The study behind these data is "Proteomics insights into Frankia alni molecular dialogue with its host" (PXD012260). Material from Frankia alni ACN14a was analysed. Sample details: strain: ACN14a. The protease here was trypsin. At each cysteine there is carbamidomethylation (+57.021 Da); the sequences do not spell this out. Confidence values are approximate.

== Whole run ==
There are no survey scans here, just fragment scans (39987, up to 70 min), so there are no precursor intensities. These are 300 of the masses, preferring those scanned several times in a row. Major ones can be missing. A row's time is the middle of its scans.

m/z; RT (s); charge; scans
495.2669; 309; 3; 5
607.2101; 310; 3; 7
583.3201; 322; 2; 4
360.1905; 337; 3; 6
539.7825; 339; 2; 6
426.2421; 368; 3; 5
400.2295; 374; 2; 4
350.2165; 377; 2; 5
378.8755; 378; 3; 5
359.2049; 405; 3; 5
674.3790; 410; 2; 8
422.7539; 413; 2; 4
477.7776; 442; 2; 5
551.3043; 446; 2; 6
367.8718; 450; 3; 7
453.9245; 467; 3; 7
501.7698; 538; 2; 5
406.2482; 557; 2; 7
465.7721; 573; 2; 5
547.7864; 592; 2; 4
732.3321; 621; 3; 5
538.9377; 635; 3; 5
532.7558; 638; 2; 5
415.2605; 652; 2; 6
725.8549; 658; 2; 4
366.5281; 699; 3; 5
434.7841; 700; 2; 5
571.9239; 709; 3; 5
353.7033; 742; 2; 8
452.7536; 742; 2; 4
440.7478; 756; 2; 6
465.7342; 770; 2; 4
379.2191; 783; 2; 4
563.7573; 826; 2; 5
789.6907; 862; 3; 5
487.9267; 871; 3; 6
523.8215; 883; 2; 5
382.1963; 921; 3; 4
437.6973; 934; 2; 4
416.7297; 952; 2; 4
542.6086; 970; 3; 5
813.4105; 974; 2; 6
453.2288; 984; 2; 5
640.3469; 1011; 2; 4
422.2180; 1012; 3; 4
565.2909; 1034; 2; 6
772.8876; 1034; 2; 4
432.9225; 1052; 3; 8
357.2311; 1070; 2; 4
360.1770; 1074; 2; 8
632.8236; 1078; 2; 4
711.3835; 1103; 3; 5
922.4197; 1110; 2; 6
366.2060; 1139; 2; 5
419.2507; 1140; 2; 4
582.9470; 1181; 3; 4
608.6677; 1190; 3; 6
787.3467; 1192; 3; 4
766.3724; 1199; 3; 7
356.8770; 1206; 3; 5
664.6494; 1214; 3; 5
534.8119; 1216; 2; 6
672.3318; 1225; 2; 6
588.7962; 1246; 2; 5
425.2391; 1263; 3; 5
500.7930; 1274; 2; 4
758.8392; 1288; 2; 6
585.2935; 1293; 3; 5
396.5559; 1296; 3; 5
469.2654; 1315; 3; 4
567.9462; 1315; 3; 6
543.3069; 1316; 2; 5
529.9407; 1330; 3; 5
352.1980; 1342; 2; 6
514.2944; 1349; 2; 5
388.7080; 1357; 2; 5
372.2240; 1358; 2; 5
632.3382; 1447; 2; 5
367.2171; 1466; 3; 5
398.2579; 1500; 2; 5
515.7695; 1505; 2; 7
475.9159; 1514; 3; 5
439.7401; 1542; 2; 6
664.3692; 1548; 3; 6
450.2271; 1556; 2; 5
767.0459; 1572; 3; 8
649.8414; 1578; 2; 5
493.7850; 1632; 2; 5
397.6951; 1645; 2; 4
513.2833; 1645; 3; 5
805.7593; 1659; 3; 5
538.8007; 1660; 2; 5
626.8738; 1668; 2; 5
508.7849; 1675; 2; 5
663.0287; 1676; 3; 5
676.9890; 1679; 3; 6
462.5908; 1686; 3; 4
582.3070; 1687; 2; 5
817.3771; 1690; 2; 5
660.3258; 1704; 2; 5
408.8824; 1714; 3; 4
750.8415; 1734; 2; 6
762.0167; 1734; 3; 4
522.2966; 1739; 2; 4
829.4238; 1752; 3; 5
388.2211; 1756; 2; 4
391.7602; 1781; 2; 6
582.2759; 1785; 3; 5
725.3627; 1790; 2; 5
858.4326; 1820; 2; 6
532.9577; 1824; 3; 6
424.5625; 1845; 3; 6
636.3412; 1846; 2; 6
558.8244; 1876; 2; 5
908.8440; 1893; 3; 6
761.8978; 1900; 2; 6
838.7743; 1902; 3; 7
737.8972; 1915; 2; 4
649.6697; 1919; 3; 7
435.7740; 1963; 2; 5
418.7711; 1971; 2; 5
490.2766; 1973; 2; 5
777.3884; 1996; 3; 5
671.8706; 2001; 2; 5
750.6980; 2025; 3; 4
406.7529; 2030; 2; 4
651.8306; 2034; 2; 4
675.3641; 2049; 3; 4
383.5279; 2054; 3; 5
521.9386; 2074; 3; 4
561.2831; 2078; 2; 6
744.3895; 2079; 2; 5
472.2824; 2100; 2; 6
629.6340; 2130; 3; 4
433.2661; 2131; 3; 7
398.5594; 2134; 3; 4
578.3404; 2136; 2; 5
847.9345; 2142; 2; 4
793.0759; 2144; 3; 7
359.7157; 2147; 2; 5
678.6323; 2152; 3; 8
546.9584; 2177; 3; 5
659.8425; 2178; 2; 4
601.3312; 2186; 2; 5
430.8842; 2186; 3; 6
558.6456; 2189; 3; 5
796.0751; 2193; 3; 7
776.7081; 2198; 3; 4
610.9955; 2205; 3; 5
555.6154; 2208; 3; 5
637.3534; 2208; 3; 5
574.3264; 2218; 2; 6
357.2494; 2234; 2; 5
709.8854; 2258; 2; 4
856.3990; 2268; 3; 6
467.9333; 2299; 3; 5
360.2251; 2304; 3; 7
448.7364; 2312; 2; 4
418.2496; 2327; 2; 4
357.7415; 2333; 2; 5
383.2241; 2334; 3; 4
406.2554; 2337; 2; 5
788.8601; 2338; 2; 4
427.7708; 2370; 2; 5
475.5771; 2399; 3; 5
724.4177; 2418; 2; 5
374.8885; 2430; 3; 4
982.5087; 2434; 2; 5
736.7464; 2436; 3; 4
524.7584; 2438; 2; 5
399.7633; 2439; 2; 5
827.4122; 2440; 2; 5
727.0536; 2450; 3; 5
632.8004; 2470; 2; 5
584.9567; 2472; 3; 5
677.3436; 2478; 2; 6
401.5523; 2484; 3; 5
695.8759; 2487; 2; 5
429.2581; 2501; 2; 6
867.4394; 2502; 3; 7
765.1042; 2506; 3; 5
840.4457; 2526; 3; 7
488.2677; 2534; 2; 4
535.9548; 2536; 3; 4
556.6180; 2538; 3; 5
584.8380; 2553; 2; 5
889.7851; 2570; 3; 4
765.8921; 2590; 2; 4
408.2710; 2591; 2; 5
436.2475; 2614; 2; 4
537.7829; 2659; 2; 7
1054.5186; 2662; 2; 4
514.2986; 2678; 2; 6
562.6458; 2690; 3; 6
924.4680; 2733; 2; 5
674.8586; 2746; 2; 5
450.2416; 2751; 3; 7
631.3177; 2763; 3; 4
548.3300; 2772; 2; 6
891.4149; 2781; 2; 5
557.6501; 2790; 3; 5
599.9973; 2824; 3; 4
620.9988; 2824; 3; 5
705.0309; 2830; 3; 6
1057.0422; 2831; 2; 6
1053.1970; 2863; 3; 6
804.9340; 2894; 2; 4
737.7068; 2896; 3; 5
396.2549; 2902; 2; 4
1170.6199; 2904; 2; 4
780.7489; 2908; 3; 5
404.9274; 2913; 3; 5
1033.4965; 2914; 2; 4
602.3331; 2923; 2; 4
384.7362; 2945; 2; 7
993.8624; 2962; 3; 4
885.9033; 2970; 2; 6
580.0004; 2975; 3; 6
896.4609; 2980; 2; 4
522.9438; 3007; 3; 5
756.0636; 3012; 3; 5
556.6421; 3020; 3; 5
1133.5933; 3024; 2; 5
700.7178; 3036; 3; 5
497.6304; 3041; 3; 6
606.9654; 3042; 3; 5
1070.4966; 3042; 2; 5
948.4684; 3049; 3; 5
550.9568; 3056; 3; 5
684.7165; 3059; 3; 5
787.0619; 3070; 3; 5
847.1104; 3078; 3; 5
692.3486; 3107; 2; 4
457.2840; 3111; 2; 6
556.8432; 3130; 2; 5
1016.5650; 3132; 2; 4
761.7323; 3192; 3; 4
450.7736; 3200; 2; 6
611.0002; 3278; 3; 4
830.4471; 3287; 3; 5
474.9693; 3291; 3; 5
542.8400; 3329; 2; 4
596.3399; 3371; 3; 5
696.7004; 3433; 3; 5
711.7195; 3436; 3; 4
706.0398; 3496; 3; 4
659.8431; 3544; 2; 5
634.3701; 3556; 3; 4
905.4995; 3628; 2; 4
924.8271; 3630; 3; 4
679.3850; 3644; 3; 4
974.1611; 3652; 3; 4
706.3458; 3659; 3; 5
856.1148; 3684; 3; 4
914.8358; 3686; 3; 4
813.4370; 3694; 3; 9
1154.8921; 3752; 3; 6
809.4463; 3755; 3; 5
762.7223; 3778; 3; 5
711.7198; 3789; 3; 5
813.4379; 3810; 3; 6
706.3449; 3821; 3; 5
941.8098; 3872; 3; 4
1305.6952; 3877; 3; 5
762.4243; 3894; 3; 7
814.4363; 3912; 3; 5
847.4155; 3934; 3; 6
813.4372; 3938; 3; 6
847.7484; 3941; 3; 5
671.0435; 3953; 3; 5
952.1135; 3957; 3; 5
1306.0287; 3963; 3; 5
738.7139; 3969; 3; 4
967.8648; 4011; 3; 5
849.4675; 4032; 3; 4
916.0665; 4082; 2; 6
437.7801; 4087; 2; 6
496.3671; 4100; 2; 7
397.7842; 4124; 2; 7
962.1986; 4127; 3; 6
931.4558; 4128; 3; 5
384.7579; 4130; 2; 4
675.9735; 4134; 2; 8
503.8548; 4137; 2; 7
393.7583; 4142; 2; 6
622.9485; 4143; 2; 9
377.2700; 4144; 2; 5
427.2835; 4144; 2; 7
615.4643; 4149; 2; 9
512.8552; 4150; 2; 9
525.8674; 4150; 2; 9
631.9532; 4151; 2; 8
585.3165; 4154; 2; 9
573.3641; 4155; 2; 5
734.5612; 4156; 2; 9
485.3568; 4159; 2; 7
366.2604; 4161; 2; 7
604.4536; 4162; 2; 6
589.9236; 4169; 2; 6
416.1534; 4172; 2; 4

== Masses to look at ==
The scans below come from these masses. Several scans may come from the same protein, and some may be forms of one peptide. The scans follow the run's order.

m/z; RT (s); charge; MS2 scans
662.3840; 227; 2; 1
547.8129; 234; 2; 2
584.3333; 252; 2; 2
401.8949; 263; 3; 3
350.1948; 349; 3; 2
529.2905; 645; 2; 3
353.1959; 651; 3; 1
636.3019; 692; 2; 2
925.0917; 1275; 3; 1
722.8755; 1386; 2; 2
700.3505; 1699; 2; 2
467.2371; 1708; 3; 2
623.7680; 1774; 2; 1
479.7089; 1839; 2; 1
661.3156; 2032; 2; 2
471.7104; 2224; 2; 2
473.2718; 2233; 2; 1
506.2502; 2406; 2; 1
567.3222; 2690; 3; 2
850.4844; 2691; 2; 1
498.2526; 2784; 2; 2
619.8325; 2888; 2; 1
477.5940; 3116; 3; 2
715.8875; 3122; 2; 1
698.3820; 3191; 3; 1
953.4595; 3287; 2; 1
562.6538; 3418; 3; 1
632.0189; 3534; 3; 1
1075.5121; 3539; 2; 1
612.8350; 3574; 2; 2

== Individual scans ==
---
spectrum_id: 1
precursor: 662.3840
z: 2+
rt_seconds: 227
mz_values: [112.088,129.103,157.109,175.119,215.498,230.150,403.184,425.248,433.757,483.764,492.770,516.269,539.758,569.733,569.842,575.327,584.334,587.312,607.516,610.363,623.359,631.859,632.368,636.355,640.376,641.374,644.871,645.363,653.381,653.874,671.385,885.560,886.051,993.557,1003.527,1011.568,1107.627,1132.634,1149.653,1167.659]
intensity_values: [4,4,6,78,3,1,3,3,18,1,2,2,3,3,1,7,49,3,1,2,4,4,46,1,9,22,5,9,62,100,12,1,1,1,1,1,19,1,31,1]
Interpretation: TKVEGRPPQRR
Estimated confidence: highly likely
From: Two-component system response regulator (FRAAL6583, Q0RBI0)
Ions assigned: 112.088 -> imm R-NH3, 157.109 -> y1-H2O, 175.119 -> y1, 230.150 -> b2, 425.248 -> y7-NH3 2+, 433.757 -> y7 2+, 575.327 -> b10 2+, 636.355 -> y5-NH3, 653.381 -> y5, 653.874 -> precursor-NH3 2+, 671.385 -> b6, 993.557 -> b9, 1132.634 -> b10-NH3, 1149.653 -> b10

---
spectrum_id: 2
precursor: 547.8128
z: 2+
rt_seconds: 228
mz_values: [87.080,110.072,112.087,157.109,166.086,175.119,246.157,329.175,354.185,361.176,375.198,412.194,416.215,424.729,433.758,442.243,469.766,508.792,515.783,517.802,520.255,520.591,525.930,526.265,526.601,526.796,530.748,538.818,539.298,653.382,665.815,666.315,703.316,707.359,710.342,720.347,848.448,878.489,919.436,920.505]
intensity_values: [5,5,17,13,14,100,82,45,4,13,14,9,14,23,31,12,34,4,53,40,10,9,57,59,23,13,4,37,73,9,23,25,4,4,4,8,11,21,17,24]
Relative to scan 1, the neutral mass is about 229.14 Da lighter. Recurring here: that scan's y1, y5 and y7 2+. Shifted by that mass: that scan's b6 to 442.243 (b4 here), b10 to 920.505 (b8 here).
Interpretation: VEGRPPQRR
Estimated confidence: highly likely
From: Two-component system response regulator (FRAAL6583, Q0RBI0)
Ions assigned: 112.087 -> imm R-NH3, 157.109 -> y1-H2O, 175.119 -> y1, 433.758 -> y7 2+, 442.243 -> b4, 539.298 -> b5, 653.382 -> y5, 920.505 -> b8

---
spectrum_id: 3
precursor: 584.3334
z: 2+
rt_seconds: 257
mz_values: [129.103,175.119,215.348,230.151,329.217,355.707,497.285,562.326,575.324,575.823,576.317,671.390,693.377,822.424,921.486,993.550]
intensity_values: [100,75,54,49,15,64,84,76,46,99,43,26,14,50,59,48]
Against scan 1, this peptide measures about 156.10 Da lighter. The peaks in common include that scan's b2, b6, b9 and y1. Moved by the same mass, divided by the ion's charge: scan 1's y5 to 497.285 (y4 here), y7 2+ to 355.707 (y6 2+ here).
Interpretation: TKVEGRPPQR
Estimated confidence: almost certain
From: Two-component system response regulator (FRAAL6583, Q0RBI0)
Ions assigned: 175.119 -> y1, 230.151 -> b2, 329.217 -> b3, 355.707 -> y6 2+, 497.285 -> y4, 575.324 -> precursor-H2O 2+, 575.823 -> precursor-NH3 2+, 671.390 -> b6, 693.377 -> y6-NH3, 822.424 -> y7-NH3, 921.486 -> y8-NH3, 993.550 -> b9

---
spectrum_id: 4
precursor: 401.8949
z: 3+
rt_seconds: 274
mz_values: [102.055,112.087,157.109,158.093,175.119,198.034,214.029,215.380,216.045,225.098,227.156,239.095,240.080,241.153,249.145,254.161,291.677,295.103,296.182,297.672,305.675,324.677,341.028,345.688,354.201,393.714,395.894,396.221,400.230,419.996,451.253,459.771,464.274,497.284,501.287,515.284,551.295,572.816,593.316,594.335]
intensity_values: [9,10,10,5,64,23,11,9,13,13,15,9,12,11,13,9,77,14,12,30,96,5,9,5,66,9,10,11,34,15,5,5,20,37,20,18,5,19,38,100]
Interpretation: RRPAEPPPQR
Estimated confidence: almost certain
From: Two-component system response regulator (FRAAL6583, Q0RBI0)
Ions assigned: 102.055 -> imm E, 112.087 -> imm R-NH3, 157.109 -> b2 2+, 158.093 -> y1-NH3, 175.119 -> y1, 241.153 -> b4 2+, 249.145 -> y4 2+, 254.161 -> int RP, 296.182 -> b2-NH3, 297.672 -> y5 2+, 305.675 -> b5 2+, 345.688 -> b6-NH3 2+, 354.201 -> b6 2+, 395.894 -> precursor-H2O 3+, 396.221 -> precursor-NH3 3+, 400.230 -> y3, 451.253 -> b8 2+, 464.274 -> b4-NH3, 497.284 -> y4, 515.284 -> b9 2+, 593.316 -> b5-NH3, 594.335 -> y5

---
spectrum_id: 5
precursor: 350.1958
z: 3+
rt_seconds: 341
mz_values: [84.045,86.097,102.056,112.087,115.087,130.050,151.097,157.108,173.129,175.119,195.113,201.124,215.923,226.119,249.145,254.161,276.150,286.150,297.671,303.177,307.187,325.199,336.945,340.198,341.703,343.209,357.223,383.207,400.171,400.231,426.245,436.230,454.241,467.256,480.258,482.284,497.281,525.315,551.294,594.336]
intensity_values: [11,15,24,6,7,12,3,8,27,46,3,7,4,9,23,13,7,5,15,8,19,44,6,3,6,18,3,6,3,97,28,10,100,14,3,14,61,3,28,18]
Interpretation: RPAEPPPQR with an M+1 precursor
Estimated confidence: almost certain
From: Two-component system response regulator (FRAAL6583, Q0RBI0)
Ions assigned: 84.045 -> imm E-H2O, 102.056 -> imm E, 112.087 -> imm R-NH3, 157.108 -> y1-H2O, 175.119 -> y1, 195.113 -> int PP, 226.119 -> int PQ, 249.145 -> y4 2+, 254.161 -> b2, 276.150 -> b5 2+, 286.150 -> y2-NH3, 297.671 -> y5 2+, 303.177 -> y2, 307.187 -> b3-H2O, 325.199 -> b3, 383.207 -> y3-NH3, 400.231 -> y3, 426.245 -> a4, 436.230 -> b4-H2O, 454.241 -> b4, 480.258 -> y4-NH3, 497.281 -> y4, 551.294 -> b5, 594.336 -> y5

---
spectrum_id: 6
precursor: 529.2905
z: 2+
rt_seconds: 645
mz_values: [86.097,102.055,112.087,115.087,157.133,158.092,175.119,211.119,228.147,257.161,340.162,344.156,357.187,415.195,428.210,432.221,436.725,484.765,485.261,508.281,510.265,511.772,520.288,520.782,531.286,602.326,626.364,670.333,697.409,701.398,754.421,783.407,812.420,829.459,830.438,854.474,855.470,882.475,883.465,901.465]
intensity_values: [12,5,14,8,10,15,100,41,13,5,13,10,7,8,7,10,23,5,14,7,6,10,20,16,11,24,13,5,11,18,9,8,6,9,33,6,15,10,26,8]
Interpretation: AREVAVAGER
Estimated confidence: almost certain
From: Two-component system response regulator (FRAAL6583, Q0RBI0)
Ions assigned: 102.055 -> imm E, 112.087 -> imm R-NH3, 158.092 -> y1-NH3, 175.119 -> y1, 211.119 -> b2-NH3, 228.147 -> b2, 340.162 -> b3-NH3, 344.156 -> y3-NH3, 357.187 -> b3, 415.195 -> y4-NH3, 432.221 -> y4, 484.765 -> y9-H2O 2+, 485.261 -> y9-NH3 2+, 510.265 -> b5-NH3, 520.288 -> precursor-H2O 2+, 520.782 -> precursor-NH3 2+, 531.286 -> y5, 602.326 -> y6, 626.364 -> b6, 701.398 -> y7, 754.421 -> b8, 812.420 -> y8-H2O, 830.438 -> y8, 855.470 -> a9, 883.465 -> b9

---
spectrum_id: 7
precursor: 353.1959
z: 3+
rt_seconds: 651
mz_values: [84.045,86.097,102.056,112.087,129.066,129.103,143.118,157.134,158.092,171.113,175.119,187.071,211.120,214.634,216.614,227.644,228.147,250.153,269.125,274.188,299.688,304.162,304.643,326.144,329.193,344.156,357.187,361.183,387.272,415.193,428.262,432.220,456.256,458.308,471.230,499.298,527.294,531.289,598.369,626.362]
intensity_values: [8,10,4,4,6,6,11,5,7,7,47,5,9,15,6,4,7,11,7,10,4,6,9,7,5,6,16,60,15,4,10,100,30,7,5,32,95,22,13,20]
The same neutral mass as scan 6, in a different charge state and at about the same time. Shared peaks include that scan's b2, b3, b6, y1, y4 and y5.
Interpretation: AREVAVAGER
Estimated confidence: almost certain
From: Two-component system response regulator (FRAAL6583, Q0RBI0)
Ions assigned: 84.045 -> imm E-H2O, 102.056 -> imm E, 112.087 -> imm R-NH3, 129.066 -> int AG, 143.118 -> int VA-CO, 158.092 -> y1-NH3, 171.113 -> int VA, 175.119 -> y1, 187.071 -> int GE, 211.120 -> b2-NH3, 216.614 -> y4 2+, 228.147 -> b2, 304.162 -> y2, 329.193 -> a3, 344.156 -> y3-NH3, 357.187 -> b3, 361.183 -> y3, 415.193 -> y4-NH3, 428.262 -> a4, 432.220 -> y4, 456.256 -> b4, 499.298 -> a5, 527.294 -> b5, 531.289 -> y5, 598.369 -> a6, 626.362 -> b6

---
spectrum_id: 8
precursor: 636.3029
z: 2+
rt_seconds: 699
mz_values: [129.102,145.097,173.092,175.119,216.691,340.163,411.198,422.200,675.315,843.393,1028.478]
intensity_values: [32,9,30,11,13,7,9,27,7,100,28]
Interpretation: TAAGGAPAGEAGADR
Estimated confidence: highly likely
From: Enoyl-CoA hydratase/isomerase (FRAAL4713, Q0RGN3)
Ions assigned: 145.097 -> a2, 173.092 -> b2, 175.119 -> y1, 340.163 -> b5-H2O, 411.198 -> b6-H2O, 422.200 -> y9 2+, 843.393 -> y9, 1028.478 -> y12

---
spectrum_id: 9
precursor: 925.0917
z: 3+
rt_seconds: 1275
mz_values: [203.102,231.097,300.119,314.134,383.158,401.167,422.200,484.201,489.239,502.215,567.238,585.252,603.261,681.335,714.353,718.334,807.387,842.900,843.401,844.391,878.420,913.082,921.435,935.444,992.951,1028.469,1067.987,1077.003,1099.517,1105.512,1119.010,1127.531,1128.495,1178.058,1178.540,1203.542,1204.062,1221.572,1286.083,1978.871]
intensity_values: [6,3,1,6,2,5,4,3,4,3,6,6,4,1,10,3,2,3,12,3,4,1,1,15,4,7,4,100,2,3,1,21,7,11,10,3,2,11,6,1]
Relative to scan 8, the neutral mass is about 1501.66 Da heavier. Recurring here: that scan's y9, y9 2+ and y12.
Interpretation: TTESTTPADNAAADRTAAGGAPAGEAGADR
Estimated confidence: almost certain
From: Enoyl-CoA hydratase/isomerase (FRAAL4713, Q0RGN3)
Ions assigned: 203.102 -> b2, 231.097 -> int TE, 314.134 -> b3-H2O, 401.167 -> b4-H2O, 422.200 -> y9 2+, 489.239 -> y5, 502.215 -> b5-H2O, 603.261 -> b6-H2O, 714.353 -> y16 2+, 718.334 -> b7, 807.387 -> y18 2+, 842.900 -> y19 2+, 843.401 -> y9, 878.420 -> y20 2+, 935.444 -> y21 2+, 992.951 -> y22 2+, 1028.469 -> y12, 1067.987 -> y24-H2O 2+, 1077.003 -> y24 2+, 1099.517 -> y13, 1119.010 -> y25-NH3 2+, 1127.531 -> y25 2+, 1178.058 -> y26 2+, 1178.540 -> b26 2+, 1221.572 -> y27 2+, 1286.083 -> y28 2+

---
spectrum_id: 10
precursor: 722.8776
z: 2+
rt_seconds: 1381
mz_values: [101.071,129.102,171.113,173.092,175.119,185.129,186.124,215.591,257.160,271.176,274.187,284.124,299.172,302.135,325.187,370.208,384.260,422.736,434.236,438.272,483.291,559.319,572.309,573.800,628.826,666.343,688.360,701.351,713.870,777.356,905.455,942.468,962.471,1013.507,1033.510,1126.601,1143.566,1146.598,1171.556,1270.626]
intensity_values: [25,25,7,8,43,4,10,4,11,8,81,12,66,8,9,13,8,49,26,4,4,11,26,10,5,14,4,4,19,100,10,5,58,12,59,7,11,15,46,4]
Interpretation: LGQIAGKPMDTTGR
Estimated confidence: highly likely
From: Enoyl-CoA hydratase/isomerase (FRAAL4713, Q0RGN3)
Ions assigned: 101.071 -> imm Q, 171.113 -> b2, 175.119 -> y1, 185.129 -> int IA, 186.124 -> int GK, 257.160 -> int AGK, 271.176 -> a3, 299.172 -> b3, 370.208 -> int GQIA, 434.236 -> y4, 483.291 -> b5, 573.800 -> y11 2+, 628.826 -> y12-H2O 2+, 666.343 -> y13 2+, 777.356 -> y7, 905.455 -> y8, 962.471 -> y9, 1033.510 -> y10, 1146.598 -> y11
Likely interfering peptide: ATELADREGVEVR (2+, m/z 722.87): 173.092 -> b2, 274.187 -> y2, 302.135 -> b3, 559.319 -> y5, 688.360 -> y6, 1171.556 -> b11, 1270.626 -> b12

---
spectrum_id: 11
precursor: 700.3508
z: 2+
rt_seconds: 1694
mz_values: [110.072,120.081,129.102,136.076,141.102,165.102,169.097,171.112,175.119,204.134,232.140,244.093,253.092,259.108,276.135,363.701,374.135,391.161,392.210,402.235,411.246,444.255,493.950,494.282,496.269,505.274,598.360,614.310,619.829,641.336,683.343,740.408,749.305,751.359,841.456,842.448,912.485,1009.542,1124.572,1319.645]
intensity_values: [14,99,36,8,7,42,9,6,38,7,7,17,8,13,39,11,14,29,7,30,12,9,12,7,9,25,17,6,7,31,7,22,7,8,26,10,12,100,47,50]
Interpretation: FQDPATVTEHVR
Estimated confidence: almost certain
From: Two-component system response regulator (FRAAL6583, Q0RBI0)
Ions assigned: 110.072 -> imm H, 120.081 -> imm F, 141.102 -> int PA-CO, 169.097 -> int PA, 175.119 -> y1, 244.093 -> int QD, 259.108 -> b2-NH3, 276.135 -> b2, 374.135 -> b3-NH3, 391.161 -> b3, 411.246 -> y3, 496.269 -> y9-H2O 2+, 505.274 -> y9 2+, 641.336 -> y5, 740.408 -> y6, 841.456 -> y7, 912.485 -> y8, 1009.542 -> y9, 1124.572 -> y10

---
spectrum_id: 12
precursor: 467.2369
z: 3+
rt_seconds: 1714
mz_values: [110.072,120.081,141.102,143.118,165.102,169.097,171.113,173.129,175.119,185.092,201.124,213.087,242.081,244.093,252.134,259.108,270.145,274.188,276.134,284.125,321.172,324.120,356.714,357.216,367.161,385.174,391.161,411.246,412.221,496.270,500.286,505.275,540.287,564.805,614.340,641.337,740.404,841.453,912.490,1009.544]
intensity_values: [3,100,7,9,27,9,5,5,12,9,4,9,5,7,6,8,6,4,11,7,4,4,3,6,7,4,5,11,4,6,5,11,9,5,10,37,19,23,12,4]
Same neutral mass as scan 11, at another charge and at about the same time. The peaks in common include that scan's y1, y3, y5, y6, y7, y8, y9 and y9 2+.
Interpretation: FQDPATVTEHVR
Estimated confidence: almost certain
From: Two-component system response regulator (FRAAL6583, Q0RBI0)
Ions assigned: 110.072 -> imm H, 120.081 -> imm F, 141.102 -> int PA-CO, 169.097 -> int PA, 173.129 -> int TV-CO, 175.119 -> y1, 185.092 -> int DP-CO, 201.124 -> int TV, 213.087 -> int DP, 244.093 -> int QD, 252.134 -> int PAT-H2O, 259.108 -> b2-NH3, 270.145 -> int PAT, 274.188 -> y2, 276.134 -> b2, 284.125 -> int DPA, 321.172 -> y5 2+, 385.174 -> int DPAT, 391.161 -> b3, 411.246 -> y3, 412.221 -> y7-H2O 2+, 496.270 -> y9-H2O 2+, 505.275 -> y9 2+, 540.287 -> y4, 641.337 -> y5, 740.404 -> y6, 841.453 -> y7, 912.490 -> y8, 1009.544 -> y9

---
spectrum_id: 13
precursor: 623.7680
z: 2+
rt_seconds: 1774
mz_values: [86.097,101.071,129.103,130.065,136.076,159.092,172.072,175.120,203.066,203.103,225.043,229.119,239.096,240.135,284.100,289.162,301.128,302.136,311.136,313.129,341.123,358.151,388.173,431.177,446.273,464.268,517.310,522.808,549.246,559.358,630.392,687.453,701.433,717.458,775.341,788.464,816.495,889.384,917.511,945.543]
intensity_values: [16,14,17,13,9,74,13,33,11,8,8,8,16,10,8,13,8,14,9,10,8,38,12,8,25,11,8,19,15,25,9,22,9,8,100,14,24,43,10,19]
Interpretation: NGWNPEMENR
Estimated confidence: almost certain
From: Enoyl-CoA hydratase/isomerase (FRAAL4713, Q0RGN3)
Ions assigned: 159.092 -> imm W, 172.072 -> b2, 175.120 -> y1, 289.162 -> y2, 301.128 -> int WN, 341.123 -> b3-NH3, 358.151 -> b3, 388.173 -> y6 2+, 549.246 -> y4, 775.341 -> y6, 889.384 -> y7
Likely interfering peptide: SDVEEKLGTLR (2+, m/z 623.84): 203.066 -> b2, 302.136 -> b3, 431.177 -> b4, 446.273 -> y4, 559.358 -> y5, 687.453 -> y6, 816.495 -> y7, 945.543 -> y8

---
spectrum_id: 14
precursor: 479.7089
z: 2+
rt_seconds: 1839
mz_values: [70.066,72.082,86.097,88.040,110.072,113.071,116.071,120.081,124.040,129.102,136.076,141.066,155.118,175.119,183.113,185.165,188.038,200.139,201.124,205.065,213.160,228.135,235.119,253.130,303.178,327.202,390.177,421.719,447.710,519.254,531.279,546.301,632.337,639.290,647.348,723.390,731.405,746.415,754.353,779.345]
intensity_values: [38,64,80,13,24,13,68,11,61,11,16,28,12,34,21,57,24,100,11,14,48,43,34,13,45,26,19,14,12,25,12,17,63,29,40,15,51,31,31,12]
Interpretation: GM(+15.99)GYRFDP
Estimated confidence: highly likely
From: Two-component system response regulator (FRAAL6583, Q0RBI0)
Ions assigned: 70.066 -> imm P, 88.040 -> imm D, 116.071 -> y1, 120.081 -> imm F, 136.076 -> imm Y, 141.066 -> b2-CH4SO, 205.065 -> b2, 447.710 -> precursor-CH4SO 2+, 754.353 -> y6, 779.345 -> b7-CH4SO
Likely interfering peptide: NLVLTDGAR (2+, m/z 479.77): 175.119 -> y1, 228.135 -> b2, 303.178 -> y3, 327.202 -> b3, 519.254 -> y5, 632.337 -> y6, 731.405 -> y7

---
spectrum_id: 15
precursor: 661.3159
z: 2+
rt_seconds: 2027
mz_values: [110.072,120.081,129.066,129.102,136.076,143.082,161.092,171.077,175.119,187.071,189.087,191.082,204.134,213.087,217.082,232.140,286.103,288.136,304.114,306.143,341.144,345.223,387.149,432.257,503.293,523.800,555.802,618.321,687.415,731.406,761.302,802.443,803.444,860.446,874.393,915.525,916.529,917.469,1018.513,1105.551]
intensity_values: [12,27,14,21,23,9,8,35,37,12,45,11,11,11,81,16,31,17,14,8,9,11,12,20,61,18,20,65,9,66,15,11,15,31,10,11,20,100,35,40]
Interpretation: TDSTGELDASLGR
Estimated confidence: almost certain
From: Enoyl-CoA hydratase/isomerase (FRAAL4713, Q0RGN3)
Ions assigned: 175.119 -> y1, 187.071 -> int GE, 189.087 -> a2, 217.082 -> b2, 232.140 -> y2, 286.103 -> b3-H2O, 304.114 -> b3, 345.223 -> y3, 387.149 -> b4-H2O, 432.257 -> y4, 503.293 -> y5, 618.321 -> y6, 731.406 -> y7, 860.446 -> y8, 917.469 -> y9, 1018.513 -> y10, 1105.551 -> y11
Likely interfering peptide: GTFVIDKEGVVR (2+, m/z 660.37): 306.143 -> b3, 687.415 -> y6, 802.443 -> y7, 915.525 -> y8

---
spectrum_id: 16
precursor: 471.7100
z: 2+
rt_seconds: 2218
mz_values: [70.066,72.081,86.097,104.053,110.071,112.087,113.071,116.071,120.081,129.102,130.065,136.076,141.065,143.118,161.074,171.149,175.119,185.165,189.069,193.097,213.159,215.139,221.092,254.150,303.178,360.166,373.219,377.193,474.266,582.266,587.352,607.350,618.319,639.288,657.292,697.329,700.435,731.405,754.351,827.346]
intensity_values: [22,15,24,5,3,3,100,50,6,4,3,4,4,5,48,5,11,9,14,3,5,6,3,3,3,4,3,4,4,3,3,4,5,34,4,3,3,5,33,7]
Against scan 14, this peptide measures about 16.00 Da lighter. Shared peaks include that scan's y1 and y6. Moved by the same mass: that scan's b2 to 189.069.
Interpretation: GMGYRFDP
Estimated confidence: highly likely
From: Two-component system response regulator (FRAAL6583, Q0RBI0)
Ions assigned: 70.066 -> imm P, 104.053 -> imm M, 112.087 -> imm R-NH3, 116.071 -> y1, 120.081 -> imm F, 136.076 -> imm Y, 161.074 -> a2, 189.069 -> b2, 193.097 -> int GY-CO, 221.092 -> int GY, 377.193 -> int GYR, 582.266 -> int YRFD, 697.329 -> y5, 754.351 -> y6, 827.346 -> b7

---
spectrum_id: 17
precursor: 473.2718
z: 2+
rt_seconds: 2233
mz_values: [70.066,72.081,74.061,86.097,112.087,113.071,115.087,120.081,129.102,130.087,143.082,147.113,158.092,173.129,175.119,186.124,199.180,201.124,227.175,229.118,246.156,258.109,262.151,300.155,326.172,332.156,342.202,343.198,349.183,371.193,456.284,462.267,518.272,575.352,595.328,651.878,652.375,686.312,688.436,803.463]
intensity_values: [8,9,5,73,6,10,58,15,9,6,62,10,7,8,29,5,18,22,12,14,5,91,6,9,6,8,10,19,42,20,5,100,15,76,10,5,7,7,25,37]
Interpretation: AADLLLSSR
Estimated confidence: almost certain
From: Enoyl-CoA hydratase/isomerase (FRAAL4713, Q0RGN3)
Ions assigned: 86.097 -> imm L/I, 112.087 -> imm R-NH3, 115.087 -> a2, 143.082 -> b2, 158.092 -> y1-NH3, 173.129 -> int LS-CO, 175.119 -> y1, 199.180 -> int LL-CO, 201.124 -> int LS, 227.175 -> int LL, 229.118 -> int DL, 258.109 -> b3, 262.151 -> y2, 300.155 -> int ADL, 332.156 -> y3-NH3, 342.202 -> int DLL, 343.198 -> a4, 349.183 -> y3, 371.193 -> b4, 462.267 -> y4, 575.352 -> y5, 688.436 -> y6, 803.463 -> y7

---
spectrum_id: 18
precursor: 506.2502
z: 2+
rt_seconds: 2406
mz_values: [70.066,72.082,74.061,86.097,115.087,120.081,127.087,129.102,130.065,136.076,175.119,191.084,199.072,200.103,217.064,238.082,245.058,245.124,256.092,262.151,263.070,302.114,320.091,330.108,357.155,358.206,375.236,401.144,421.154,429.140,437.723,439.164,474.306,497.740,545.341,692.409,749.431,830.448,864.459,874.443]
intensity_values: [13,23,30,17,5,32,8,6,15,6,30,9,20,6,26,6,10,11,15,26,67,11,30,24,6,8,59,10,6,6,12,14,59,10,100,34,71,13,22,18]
Interpretation: M(+15.99)DGFAVLSR
Estimated confidence: almost certain
From: Two-component system response regulator (FRAAL6583, Q0RBI0)
Ions assigned: 72.082 -> imm V, 86.097 -> imm L/I, 120.081 -> imm F, 175.119 -> y1, 199.072 -> b2-CH4SO, 245.058 -> b2-H2O, 245.124 -> y2-NH3, 256.092 -> b3-CH4SO, 262.151 -> y2, 263.070 -> b2, 320.091 -> b3, 358.206 -> y3-NH3, 375.236 -> y3, 474.306 -> y4, 497.740 -> precursor-NH3 2+, 545.341 -> y5, 692.409 -> y6, 749.431 -> y7, 864.459 -> y8

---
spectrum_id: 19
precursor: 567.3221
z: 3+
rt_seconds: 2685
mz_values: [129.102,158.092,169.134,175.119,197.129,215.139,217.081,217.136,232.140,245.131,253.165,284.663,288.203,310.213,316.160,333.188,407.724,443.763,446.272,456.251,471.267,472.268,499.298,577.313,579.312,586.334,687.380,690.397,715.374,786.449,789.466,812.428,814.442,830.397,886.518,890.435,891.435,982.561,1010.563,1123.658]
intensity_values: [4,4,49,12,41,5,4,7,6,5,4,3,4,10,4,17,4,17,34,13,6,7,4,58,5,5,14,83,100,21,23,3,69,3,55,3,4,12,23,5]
Interpretation: LRQTSEVPVIMLTGR
Estimated confidence: almost certain
From: Two-component system response regulator (FRAAL6583, Q0RBI0)
Ions assigned: 158.092 -> y1-NH3, 169.134 -> int VP-CO, 175.119 -> y1, 197.129 -> int VP, 215.139 -> int LT, 217.081 -> int SE, 217.136 -> int IM-CO, 232.140 -> y2, 245.131 -> int IM, 253.165 -> b2-NH3, 284.663 -> b5-H2O 2+, 310.213 -> int PVI, 316.160 -> y3-NH3, 333.188 -> y3, 407.724 -> b7 2+, 443.763 -> y8 2+, 446.272 -> y4, 456.251 -> b8 2+, 499.298 -> b4, 577.313 -> y5, 586.334 -> b5, 687.380 -> a6, 690.397 -> y6, 715.374 -> b6, 786.449 -> a7, 789.466 -> y7, 814.442 -> b7, 886.518 -> y8, 1010.563 -> b9, 1123.658 -> b10

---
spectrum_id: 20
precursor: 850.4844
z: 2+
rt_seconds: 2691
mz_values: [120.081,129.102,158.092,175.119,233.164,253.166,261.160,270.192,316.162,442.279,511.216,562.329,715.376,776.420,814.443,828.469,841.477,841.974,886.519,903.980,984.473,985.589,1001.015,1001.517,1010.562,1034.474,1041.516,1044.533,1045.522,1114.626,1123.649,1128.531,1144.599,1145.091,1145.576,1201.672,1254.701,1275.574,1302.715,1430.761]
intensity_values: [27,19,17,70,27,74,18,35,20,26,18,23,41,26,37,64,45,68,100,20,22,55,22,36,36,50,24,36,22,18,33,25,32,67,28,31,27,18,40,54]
The same neutral mass as scan 19, in a different charge state and at about the same time. The peaks in common include that scan's b6, b7, b9, b10, y1 and y8.
Interpretation: LRQTSEVPVIMLTGR
Estimated confidence: highly likely
From: Two-component system response regulator (FRAAL6583, Q0RBI0)
Ions assigned: 158.092 -> y1-NH3, 175.119 -> y1, 253.166 -> b2-NH3, 270.192 -> b2, 316.162 -> y3-NH3, 562.329 -> b10 2+, 715.376 -> b6, 814.443 -> b7, 841.477 -> precursor-H2O 2+, 841.974 -> precursor-NH3 2+, 886.519 -> y8, 985.589 -> y9, 1010.562 -> b9, 1114.626 -> y10, 1123.649 -> b10, 1201.672 -> y11, 1254.701 -> b11, 1302.715 -> y12, 1430.761 -> y13

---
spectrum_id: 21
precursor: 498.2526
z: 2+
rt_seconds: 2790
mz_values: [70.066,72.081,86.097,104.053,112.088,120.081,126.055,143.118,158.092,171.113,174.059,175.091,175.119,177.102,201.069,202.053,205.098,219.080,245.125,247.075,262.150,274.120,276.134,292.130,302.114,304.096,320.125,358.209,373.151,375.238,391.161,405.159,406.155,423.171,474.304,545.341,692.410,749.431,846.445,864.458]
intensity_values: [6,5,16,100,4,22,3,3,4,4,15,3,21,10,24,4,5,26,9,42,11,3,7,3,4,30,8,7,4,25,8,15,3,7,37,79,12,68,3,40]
Against scan 18, the neutral mass is about 16.00 Da lighter. Shared peaks include scan 18's y1, y2, y3, y4, y5, y6, y7 and y8. Shifted by that mass: that scan's b2 to 247.075, b3 to 304.096.
Interpretation: MDGFAVLSR
Estimated confidence: almost certain
From: Two-component system response regulator (FRAAL6583, Q0RBI0)
Ions assigned: 72.081 -> imm V, 86.097 -> imm L/I, 104.053 -> imm M, 112.088 -> imm R-NH3, 120.081 -> imm F, 143.118 -> int AV-CO, 158.092 -> y1-NH3, 171.113 -> int AV, 175.119 -> y1, 177.102 -> int GF-CO, 205.098 -> int GF, 219.080 -> a2, 245.125 -> y2-NH3, 247.075 -> b2, 262.150 -> y2, 276.134 -> int GFA, 304.096 -> b3, 320.125 -> int DGF, 358.209 -> y3-NH3, 375.238 -> y3, 391.161 -> int DGFA, 474.304 -> y4, 545.341 -> y5, 692.410 -> y6, 749.431 -> y7, 846.445 -> y8-H2O, 864.458 -> y8

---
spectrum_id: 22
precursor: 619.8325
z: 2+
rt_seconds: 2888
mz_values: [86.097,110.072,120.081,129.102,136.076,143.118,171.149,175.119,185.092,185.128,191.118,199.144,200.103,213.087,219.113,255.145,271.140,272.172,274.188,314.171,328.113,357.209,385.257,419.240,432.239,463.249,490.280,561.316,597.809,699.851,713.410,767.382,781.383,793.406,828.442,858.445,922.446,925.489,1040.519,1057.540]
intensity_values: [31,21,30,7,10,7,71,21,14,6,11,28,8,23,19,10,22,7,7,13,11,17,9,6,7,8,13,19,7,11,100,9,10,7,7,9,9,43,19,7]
Interpretation: VVDPDPALWAR
Estimated confidence: almost certain
From: Calcineurin-like phosphoesterase domain-containing protein (FRAAL0505, Q0RTC1)
Ions assigned: 86.097 -> imm L/I, 171.149 -> a2, 175.119 -> y1, 185.092 -> int DP-CO, 185.128 -> int AL, 199.144 -> b2, 213.087 -> int DP, 314.171 -> b3, 328.113 -> int DPD, 357.209 -> y6 2+, 432.239 -> y3, 463.249 -> y8 2+, 713.410 -> y6, 828.442 -> y7, 925.489 -> y8, 1040.519 -> y9

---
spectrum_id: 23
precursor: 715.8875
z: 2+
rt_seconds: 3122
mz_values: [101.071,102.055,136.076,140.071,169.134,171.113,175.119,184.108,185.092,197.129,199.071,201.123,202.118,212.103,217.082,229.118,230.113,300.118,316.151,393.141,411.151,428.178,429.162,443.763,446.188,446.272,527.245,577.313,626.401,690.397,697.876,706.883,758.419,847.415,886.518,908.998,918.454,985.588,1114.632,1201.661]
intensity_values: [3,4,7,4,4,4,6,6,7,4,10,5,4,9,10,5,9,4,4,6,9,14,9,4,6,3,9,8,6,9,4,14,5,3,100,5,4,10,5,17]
Against scan 19, this peptide measures about 269.18 Da lighter. The peaks in common include scan 19's y1, y4, y5, y6, y8 and y8 2+. Shifted by that mass: that scan's b4 to 230.113 (b2 here), b6 to 446.188 (b4 here).
Interpretation: QTSEVPVIMLTGR
Estimated confidence: almost certain
From: Two-component system response regulator (FRAAL6583, Q0RBI0)
Ions assigned: 101.071 -> a1, 102.055 -> imm E, 169.134 -> int VP-CO, 175.119 -> y1, 197.129 -> int VP, 199.071 -> int SE-H2O, 201.123 -> int EV-CO, 202.118 -> a2, 212.103 -> b2-H2O, 217.082 -> int SE, 229.118 -> int EV, 230.113 -> b2, 300.118 -> b3-NH3, 316.151 -> int SEV, 428.178 -> b4-H2O, 429.162 -> b4-NH3, 443.763 -> y8 2+, 446.188 -> b4, 446.272 -> y4, 527.245 -> b5-H2O, 577.313 -> y5, 690.397 -> y6, 706.883 -> precursor-H2O 2+, 886.518 -> y8, 985.588 -> y9, 1114.632 -> y10, 1201.661 -> y11

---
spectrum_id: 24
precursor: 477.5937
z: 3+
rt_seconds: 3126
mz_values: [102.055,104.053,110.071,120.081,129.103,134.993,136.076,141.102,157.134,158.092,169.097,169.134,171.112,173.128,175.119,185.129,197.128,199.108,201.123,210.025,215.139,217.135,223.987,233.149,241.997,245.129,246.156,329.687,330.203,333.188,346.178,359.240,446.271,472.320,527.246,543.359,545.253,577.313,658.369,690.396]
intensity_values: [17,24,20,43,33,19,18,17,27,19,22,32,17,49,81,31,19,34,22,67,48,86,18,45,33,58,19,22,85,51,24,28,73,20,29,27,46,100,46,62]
Same neutral mass as scan 23, in a different charge state and at about the same time. Shared peaks include scan 23's y1, y4, y5 and y6.
Interpretation: QTSEVPVIMLTGR
Estimated confidence: almost certain
From: Two-component system response regulator (FRAAL6583, Q0RBI0)
Ions assigned: 102.055 -> imm E, 104.053 -> imm M, 158.092 -> y1-NH3, 175.119 -> y1, 333.188 -> y3, 346.178 -> int MLT, 446.271 -> y4, 527.246 -> b5-H2O, 545.253 -> b5, 577.313 -> y5, 690.396 -> y6

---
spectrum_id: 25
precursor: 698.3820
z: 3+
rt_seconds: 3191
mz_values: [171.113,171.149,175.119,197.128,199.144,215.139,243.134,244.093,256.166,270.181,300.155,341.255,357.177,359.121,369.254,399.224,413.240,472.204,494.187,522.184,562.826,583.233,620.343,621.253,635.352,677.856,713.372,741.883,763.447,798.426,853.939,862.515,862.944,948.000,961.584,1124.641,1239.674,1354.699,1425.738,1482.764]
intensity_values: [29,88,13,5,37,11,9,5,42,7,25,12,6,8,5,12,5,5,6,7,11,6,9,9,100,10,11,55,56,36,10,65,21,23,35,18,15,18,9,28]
Interpretation: VVGLELGADDYVVKPYSLR
Estimated confidence: almost certain
From: Two-component system response regulator (FRAAL6583, Q0RBI0)
Ions assigned: 171.113 -> int GL, 171.149 -> a2, 175.119 -> y1, 199.144 -> b2, 215.139 -> int LE-CO, 243.134 -> int LE, 244.093 -> int GAD, 256.166 -> b3, 270.181 -> int VGL, 300.155 -> int GLE, 341.255 -> a4, 357.177 -> int LGAD, 359.121 -> int GADD, 369.254 -> b4, 399.224 -> int VGLE, 413.240 -> int GLEL, 562.826 -> y9 2+, 620.343 -> y10 2+, 635.352 -> y5, 677.856 -> y11 2+, 713.372 -> y12 2+, 741.883 -> y13 2+, 763.447 -> y6, 798.426 -> y14 2+, 853.939 -> y15-H2O 2+, 862.515 -> y7, 862.944 -> y15 2+, 948.000 -> y17 2+, 961.584 -> y8, 1124.641 -> y9, 1239.674 -> y10, 1354.699 -> y11, 1425.738 -> y12, 1482.764 -> y13

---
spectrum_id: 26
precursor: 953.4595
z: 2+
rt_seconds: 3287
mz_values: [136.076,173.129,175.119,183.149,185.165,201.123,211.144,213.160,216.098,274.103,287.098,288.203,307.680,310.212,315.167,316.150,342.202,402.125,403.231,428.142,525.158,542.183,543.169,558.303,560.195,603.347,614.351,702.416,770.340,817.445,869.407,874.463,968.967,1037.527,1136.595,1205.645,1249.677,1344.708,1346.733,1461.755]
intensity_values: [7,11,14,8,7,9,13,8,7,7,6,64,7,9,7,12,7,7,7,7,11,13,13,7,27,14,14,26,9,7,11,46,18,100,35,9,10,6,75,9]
Interpretation: TGDGNDPLVYGDVSIDLR
Estimated confidence: almost certain
From: Two-component system response regulator (FRAAL6583, Q0RBI0)
Ions assigned: 136.076 -> imm Y, 173.129 -> int SI-CO, 175.119 -> y1, 183.149 -> int PL-CO, 185.165 -> int LV-CO, 201.123 -> int SI, 211.144 -> int PL, 213.160 -> int LV, 274.103 -> b3, 287.098 -> int DGN, 288.203 -> y2, 310.212 -> int PLV, 316.150 -> int SID, 342.202 -> int IDL, 402.125 -> int DGND, 403.231 -> y3, 428.142 -> b5-NH3, 542.183 -> b6-H2O, 543.169 -> b6-NH3, 560.195 -> b6, 603.347 -> y5, 702.416 -> y6, 817.445 -> y7, 869.407 -> b9, 874.463 -> y8, 1037.527 -> y9, 1136.595 -> y10, 1249.677 -> y11, 1346.733 -> y12, 1461.755 -> y13

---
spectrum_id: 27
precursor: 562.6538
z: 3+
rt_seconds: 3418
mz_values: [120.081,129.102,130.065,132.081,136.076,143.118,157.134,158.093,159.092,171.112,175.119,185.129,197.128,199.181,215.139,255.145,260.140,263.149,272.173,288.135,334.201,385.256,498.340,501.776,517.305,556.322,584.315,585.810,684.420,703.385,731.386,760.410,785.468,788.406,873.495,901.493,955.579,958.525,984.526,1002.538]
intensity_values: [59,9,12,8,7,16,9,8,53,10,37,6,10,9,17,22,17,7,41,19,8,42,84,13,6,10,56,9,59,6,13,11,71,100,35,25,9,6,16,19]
Interpretation: RGLAGEFGITWLLPR
Estimated confidence: almost certain
From: Enoyl-CoA hydratase/isomerase (FRAAL4713, Q0RGN3)
Ions assigned: 120.081 -> imm F, 143.118 -> int GL-CO, 157.134 -> int LA-CO, 158.093 -> y1-NH3, 159.092 -> imm W, 171.112 -> int GL, 175.119 -> y1, 185.129 -> int LA, 197.128 -> int IT-H2O, 215.139 -> int IT, 255.145 -> y2-NH3, 260.140 -> int TW-CO, 272.173 -> y2, 288.135 -> int TW, 334.201 -> y5-NH3 2+, 385.256 -> y3, 498.340 -> y4, 501.776 -> b10 2+, 556.322 -> a6, 584.315 -> b6, 585.810 -> b11-H2O 2+, 684.420 -> y5, 703.385 -> a7, 731.386 -> b7, 760.410 -> a8, 785.468 -> y6, 788.406 -> b8, 873.495 -> a9, 901.493 -> b9, 955.579 -> y8, 984.526 -> b10-H2O, 1002.538 -> b10

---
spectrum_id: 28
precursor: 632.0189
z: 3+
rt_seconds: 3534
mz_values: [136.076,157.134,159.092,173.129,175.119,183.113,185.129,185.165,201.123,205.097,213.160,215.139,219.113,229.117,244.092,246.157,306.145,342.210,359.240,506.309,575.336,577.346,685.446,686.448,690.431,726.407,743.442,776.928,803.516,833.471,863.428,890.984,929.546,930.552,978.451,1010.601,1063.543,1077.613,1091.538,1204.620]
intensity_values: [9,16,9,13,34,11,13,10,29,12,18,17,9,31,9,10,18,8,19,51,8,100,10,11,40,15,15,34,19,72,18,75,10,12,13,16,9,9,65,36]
Interpretation: IDLTAREYELLAFLAR
Estimated confidence: almost certain
From: Two-component system response regulator (FRAAL6583, Q0RBI0)
Ions assigned: 136.076 -> imm Y, 157.134 -> int LA-CO, 175.119 -> y1, 185.129 -> int LA, 201.123 -> a2, 215.139 -> int LT, 219.113 -> int AF, 229.117 -> b2, 246.157 -> y2, 342.210 -> y3-NH3, 359.240 -> y3, 506.309 -> y4, 577.346 -> y5, 690.431 -> y6, 726.407 -> y12 2+, 776.928 -> y13 2+, 803.516 -> y7, 833.471 -> y14 2+, 890.984 -> y15 2+, 1063.543 -> a9, 1077.613 -> y9-H2O, 1091.538 -> b9, 1204.620 -> b10

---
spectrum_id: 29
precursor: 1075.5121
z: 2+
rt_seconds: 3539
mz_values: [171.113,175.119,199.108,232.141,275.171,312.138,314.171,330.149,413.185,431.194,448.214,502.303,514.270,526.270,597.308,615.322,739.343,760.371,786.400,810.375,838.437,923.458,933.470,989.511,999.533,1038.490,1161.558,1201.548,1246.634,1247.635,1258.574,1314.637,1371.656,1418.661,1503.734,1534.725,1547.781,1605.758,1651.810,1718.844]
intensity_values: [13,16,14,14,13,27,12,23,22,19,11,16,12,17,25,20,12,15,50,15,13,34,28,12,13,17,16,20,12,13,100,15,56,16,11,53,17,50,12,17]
Interpretation: unknown

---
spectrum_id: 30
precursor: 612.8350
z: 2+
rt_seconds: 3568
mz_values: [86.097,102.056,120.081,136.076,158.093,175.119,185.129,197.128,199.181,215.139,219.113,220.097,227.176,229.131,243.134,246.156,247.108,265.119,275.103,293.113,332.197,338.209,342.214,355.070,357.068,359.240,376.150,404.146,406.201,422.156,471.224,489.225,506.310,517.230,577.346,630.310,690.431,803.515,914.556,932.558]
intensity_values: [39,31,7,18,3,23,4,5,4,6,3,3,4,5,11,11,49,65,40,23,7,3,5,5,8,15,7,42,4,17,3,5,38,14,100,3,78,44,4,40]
Relative to scan 28, the neutral mass is about 669.38 Da lighter. The peaks in common include scan 28's y1, y2, y3, y4, y5, y6 and y7. Moved by the same mass: that scan's b9 to 422.156 (b3 here).
Interpretation: EYELLAFLAR
Estimated confidence: almost certain
From: Two-component system response regulator (FRAAL6583, Q0RBI0)
Ions assigned: 86.097 -> imm L/I, 102.056 -> a1, 120.081 -> imm F, 136.076 -> imm Y, 158.093 -> y1-NH3, 175.119 -> y1, 185.129 -> int LA, 199.181 -> int LL-CO, 215.139 -> int EL-CO, 219.113 -> int AF, 227.176 -> int LL, 229.131 -> y2-NH3, 243.134 -> int EL, 246.156 -> y2, 265.119 -> a2, 275.103 -> b2-H2O, 293.113 -> b2, 332.197 -> int LAF, 342.214 -> y3-NH3, 359.240 -> y3, 404.146 -> b3-H2O, 406.201 -> int YEL, 422.156 -> b3, 506.310 -> y4, 517.230 -> b4-H2O, 577.346 -> y5, 630.310 -> b5-H2O, 690.431 -> y6, 803.515 -> y7, 914.556 -> y8-H2O, 932.558 -> y8

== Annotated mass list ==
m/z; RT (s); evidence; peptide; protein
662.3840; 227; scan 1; TKVEGRPPQRR; Two-component system response regulator (Q0RBI0)
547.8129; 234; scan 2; VEGRPPQRR; Two-component system response regulator (Q0RBI0)
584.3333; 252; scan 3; TKVEGRPPQR; Two-component system response regulator (Q0RBI0)
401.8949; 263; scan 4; RRPAEPPPQR; Two-component system response regulator (Q0RBI0)
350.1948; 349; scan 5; RPAEPPPQR with an M+1 precursor; Two-component system response regulator (Q0RBI0)
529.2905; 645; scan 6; AREVAVAGER; Two-component system response regulator (Q0RBI0)
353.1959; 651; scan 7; AREVAVAGER; Two-component system response regulator (Q0RBI0)
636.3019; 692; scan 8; TAAGGAPAGEAGADR; Enoyl-CoA hydratase/isomerase (Q0RGN3)
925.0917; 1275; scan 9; TTESTTPADNAAADRTAAGGAPAGEAGADR; Enoyl-CoA hydratase/isomerase (Q0RGN3)
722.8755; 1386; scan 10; LGQIAGKPMDTTGR; Enoyl-CoA hydratase/isomerase (Q0RGN3)
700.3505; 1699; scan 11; FQDPATVTEHVR; Two-component system response regulator (Q0RBI0)
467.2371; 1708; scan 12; FQDPATVTEHVR; Two-component system response regulator (Q0RBI0)
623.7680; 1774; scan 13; NGWNPEMENR; Enoyl-CoA hydratase/isomerase (Q0RGN3)
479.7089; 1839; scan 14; GM(+15.99)GYRFDP; Two-component system response regulator (Q0RBI0)
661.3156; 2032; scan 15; TDSTGELDASLGR; Enoyl-CoA hydratase/isomerase (Q0RGN3)
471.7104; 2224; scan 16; GMGYRFDP; Two-component system response regulator (Q0RBI0)
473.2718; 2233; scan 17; AADLLLSSR; Enoyl-CoA hydratase/isomerase (Q0RGN3)
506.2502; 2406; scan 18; M(+15.99)DGFAVLSR; Two-component system response regulator (Q0RBI0)
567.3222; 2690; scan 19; LRQTSEVPVIMLTGR; Two-component system response regulator (Q0RBI0)
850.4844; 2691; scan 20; LRQTSEVPVIMLTGR; Two-component system response regulator (Q0RBI0)
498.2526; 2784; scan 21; MDGFAVLSR; Two-component system response regulator (Q0RBI0)
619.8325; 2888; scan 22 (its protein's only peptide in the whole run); VVDPDPALWAR; Calcineurin-like phosphoesterase domain-containing protein (Q0RTC1) (rests on one peptide)
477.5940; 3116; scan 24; QTSEVPVIMLTGR; Two-component system response regulator (Q0RBI0)
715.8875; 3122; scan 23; QTSEVPVIMLTGR; Two-component system response regulator (Q0RBI0)
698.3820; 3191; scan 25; VVGLELGADDYVVKPYSLR; Two-component system response regulator (Q0RBI0)
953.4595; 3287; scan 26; TGDGNDPLVYGDVSIDLR; Two-component system response regulator (Q0RBI0)
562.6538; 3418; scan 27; RGLAGEFGITWLLPR; Enoyl-CoA hydratase/isomerase (Q0RGN3)
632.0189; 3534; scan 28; IDLTAREYELLAFLAR; Two-component system response regulator (Q0RBI0)
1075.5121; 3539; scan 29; not assigned; -
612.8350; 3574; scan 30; EYELLAFLAR; Two-component system response regulator (Q0RBI0)

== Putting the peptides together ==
- Scans 1, 2, 3, 4, 5, 6, 7, 11, 12, 14, 16, 18, 19, 20, 21, 23, 24, 25, 26, 28 and 30: 15 peptides of Two-component system response regulator (FRAAL6583, Q0RBI0). These scans cover residues 31-54, 61-79, 91-144, 164-175, 179-189 and 196-203 of its 203 residues.
- Scans 8, 9, 10, 13, 15, 17 and 27: 7 peptides of Enoyl-CoA hydratase/isomerase (FRAAL4713, Q0RGN3). These scans cover residues 2-31, 60-69, 104-117, 167-181, 188-196 and 247-259 of its 319 residues.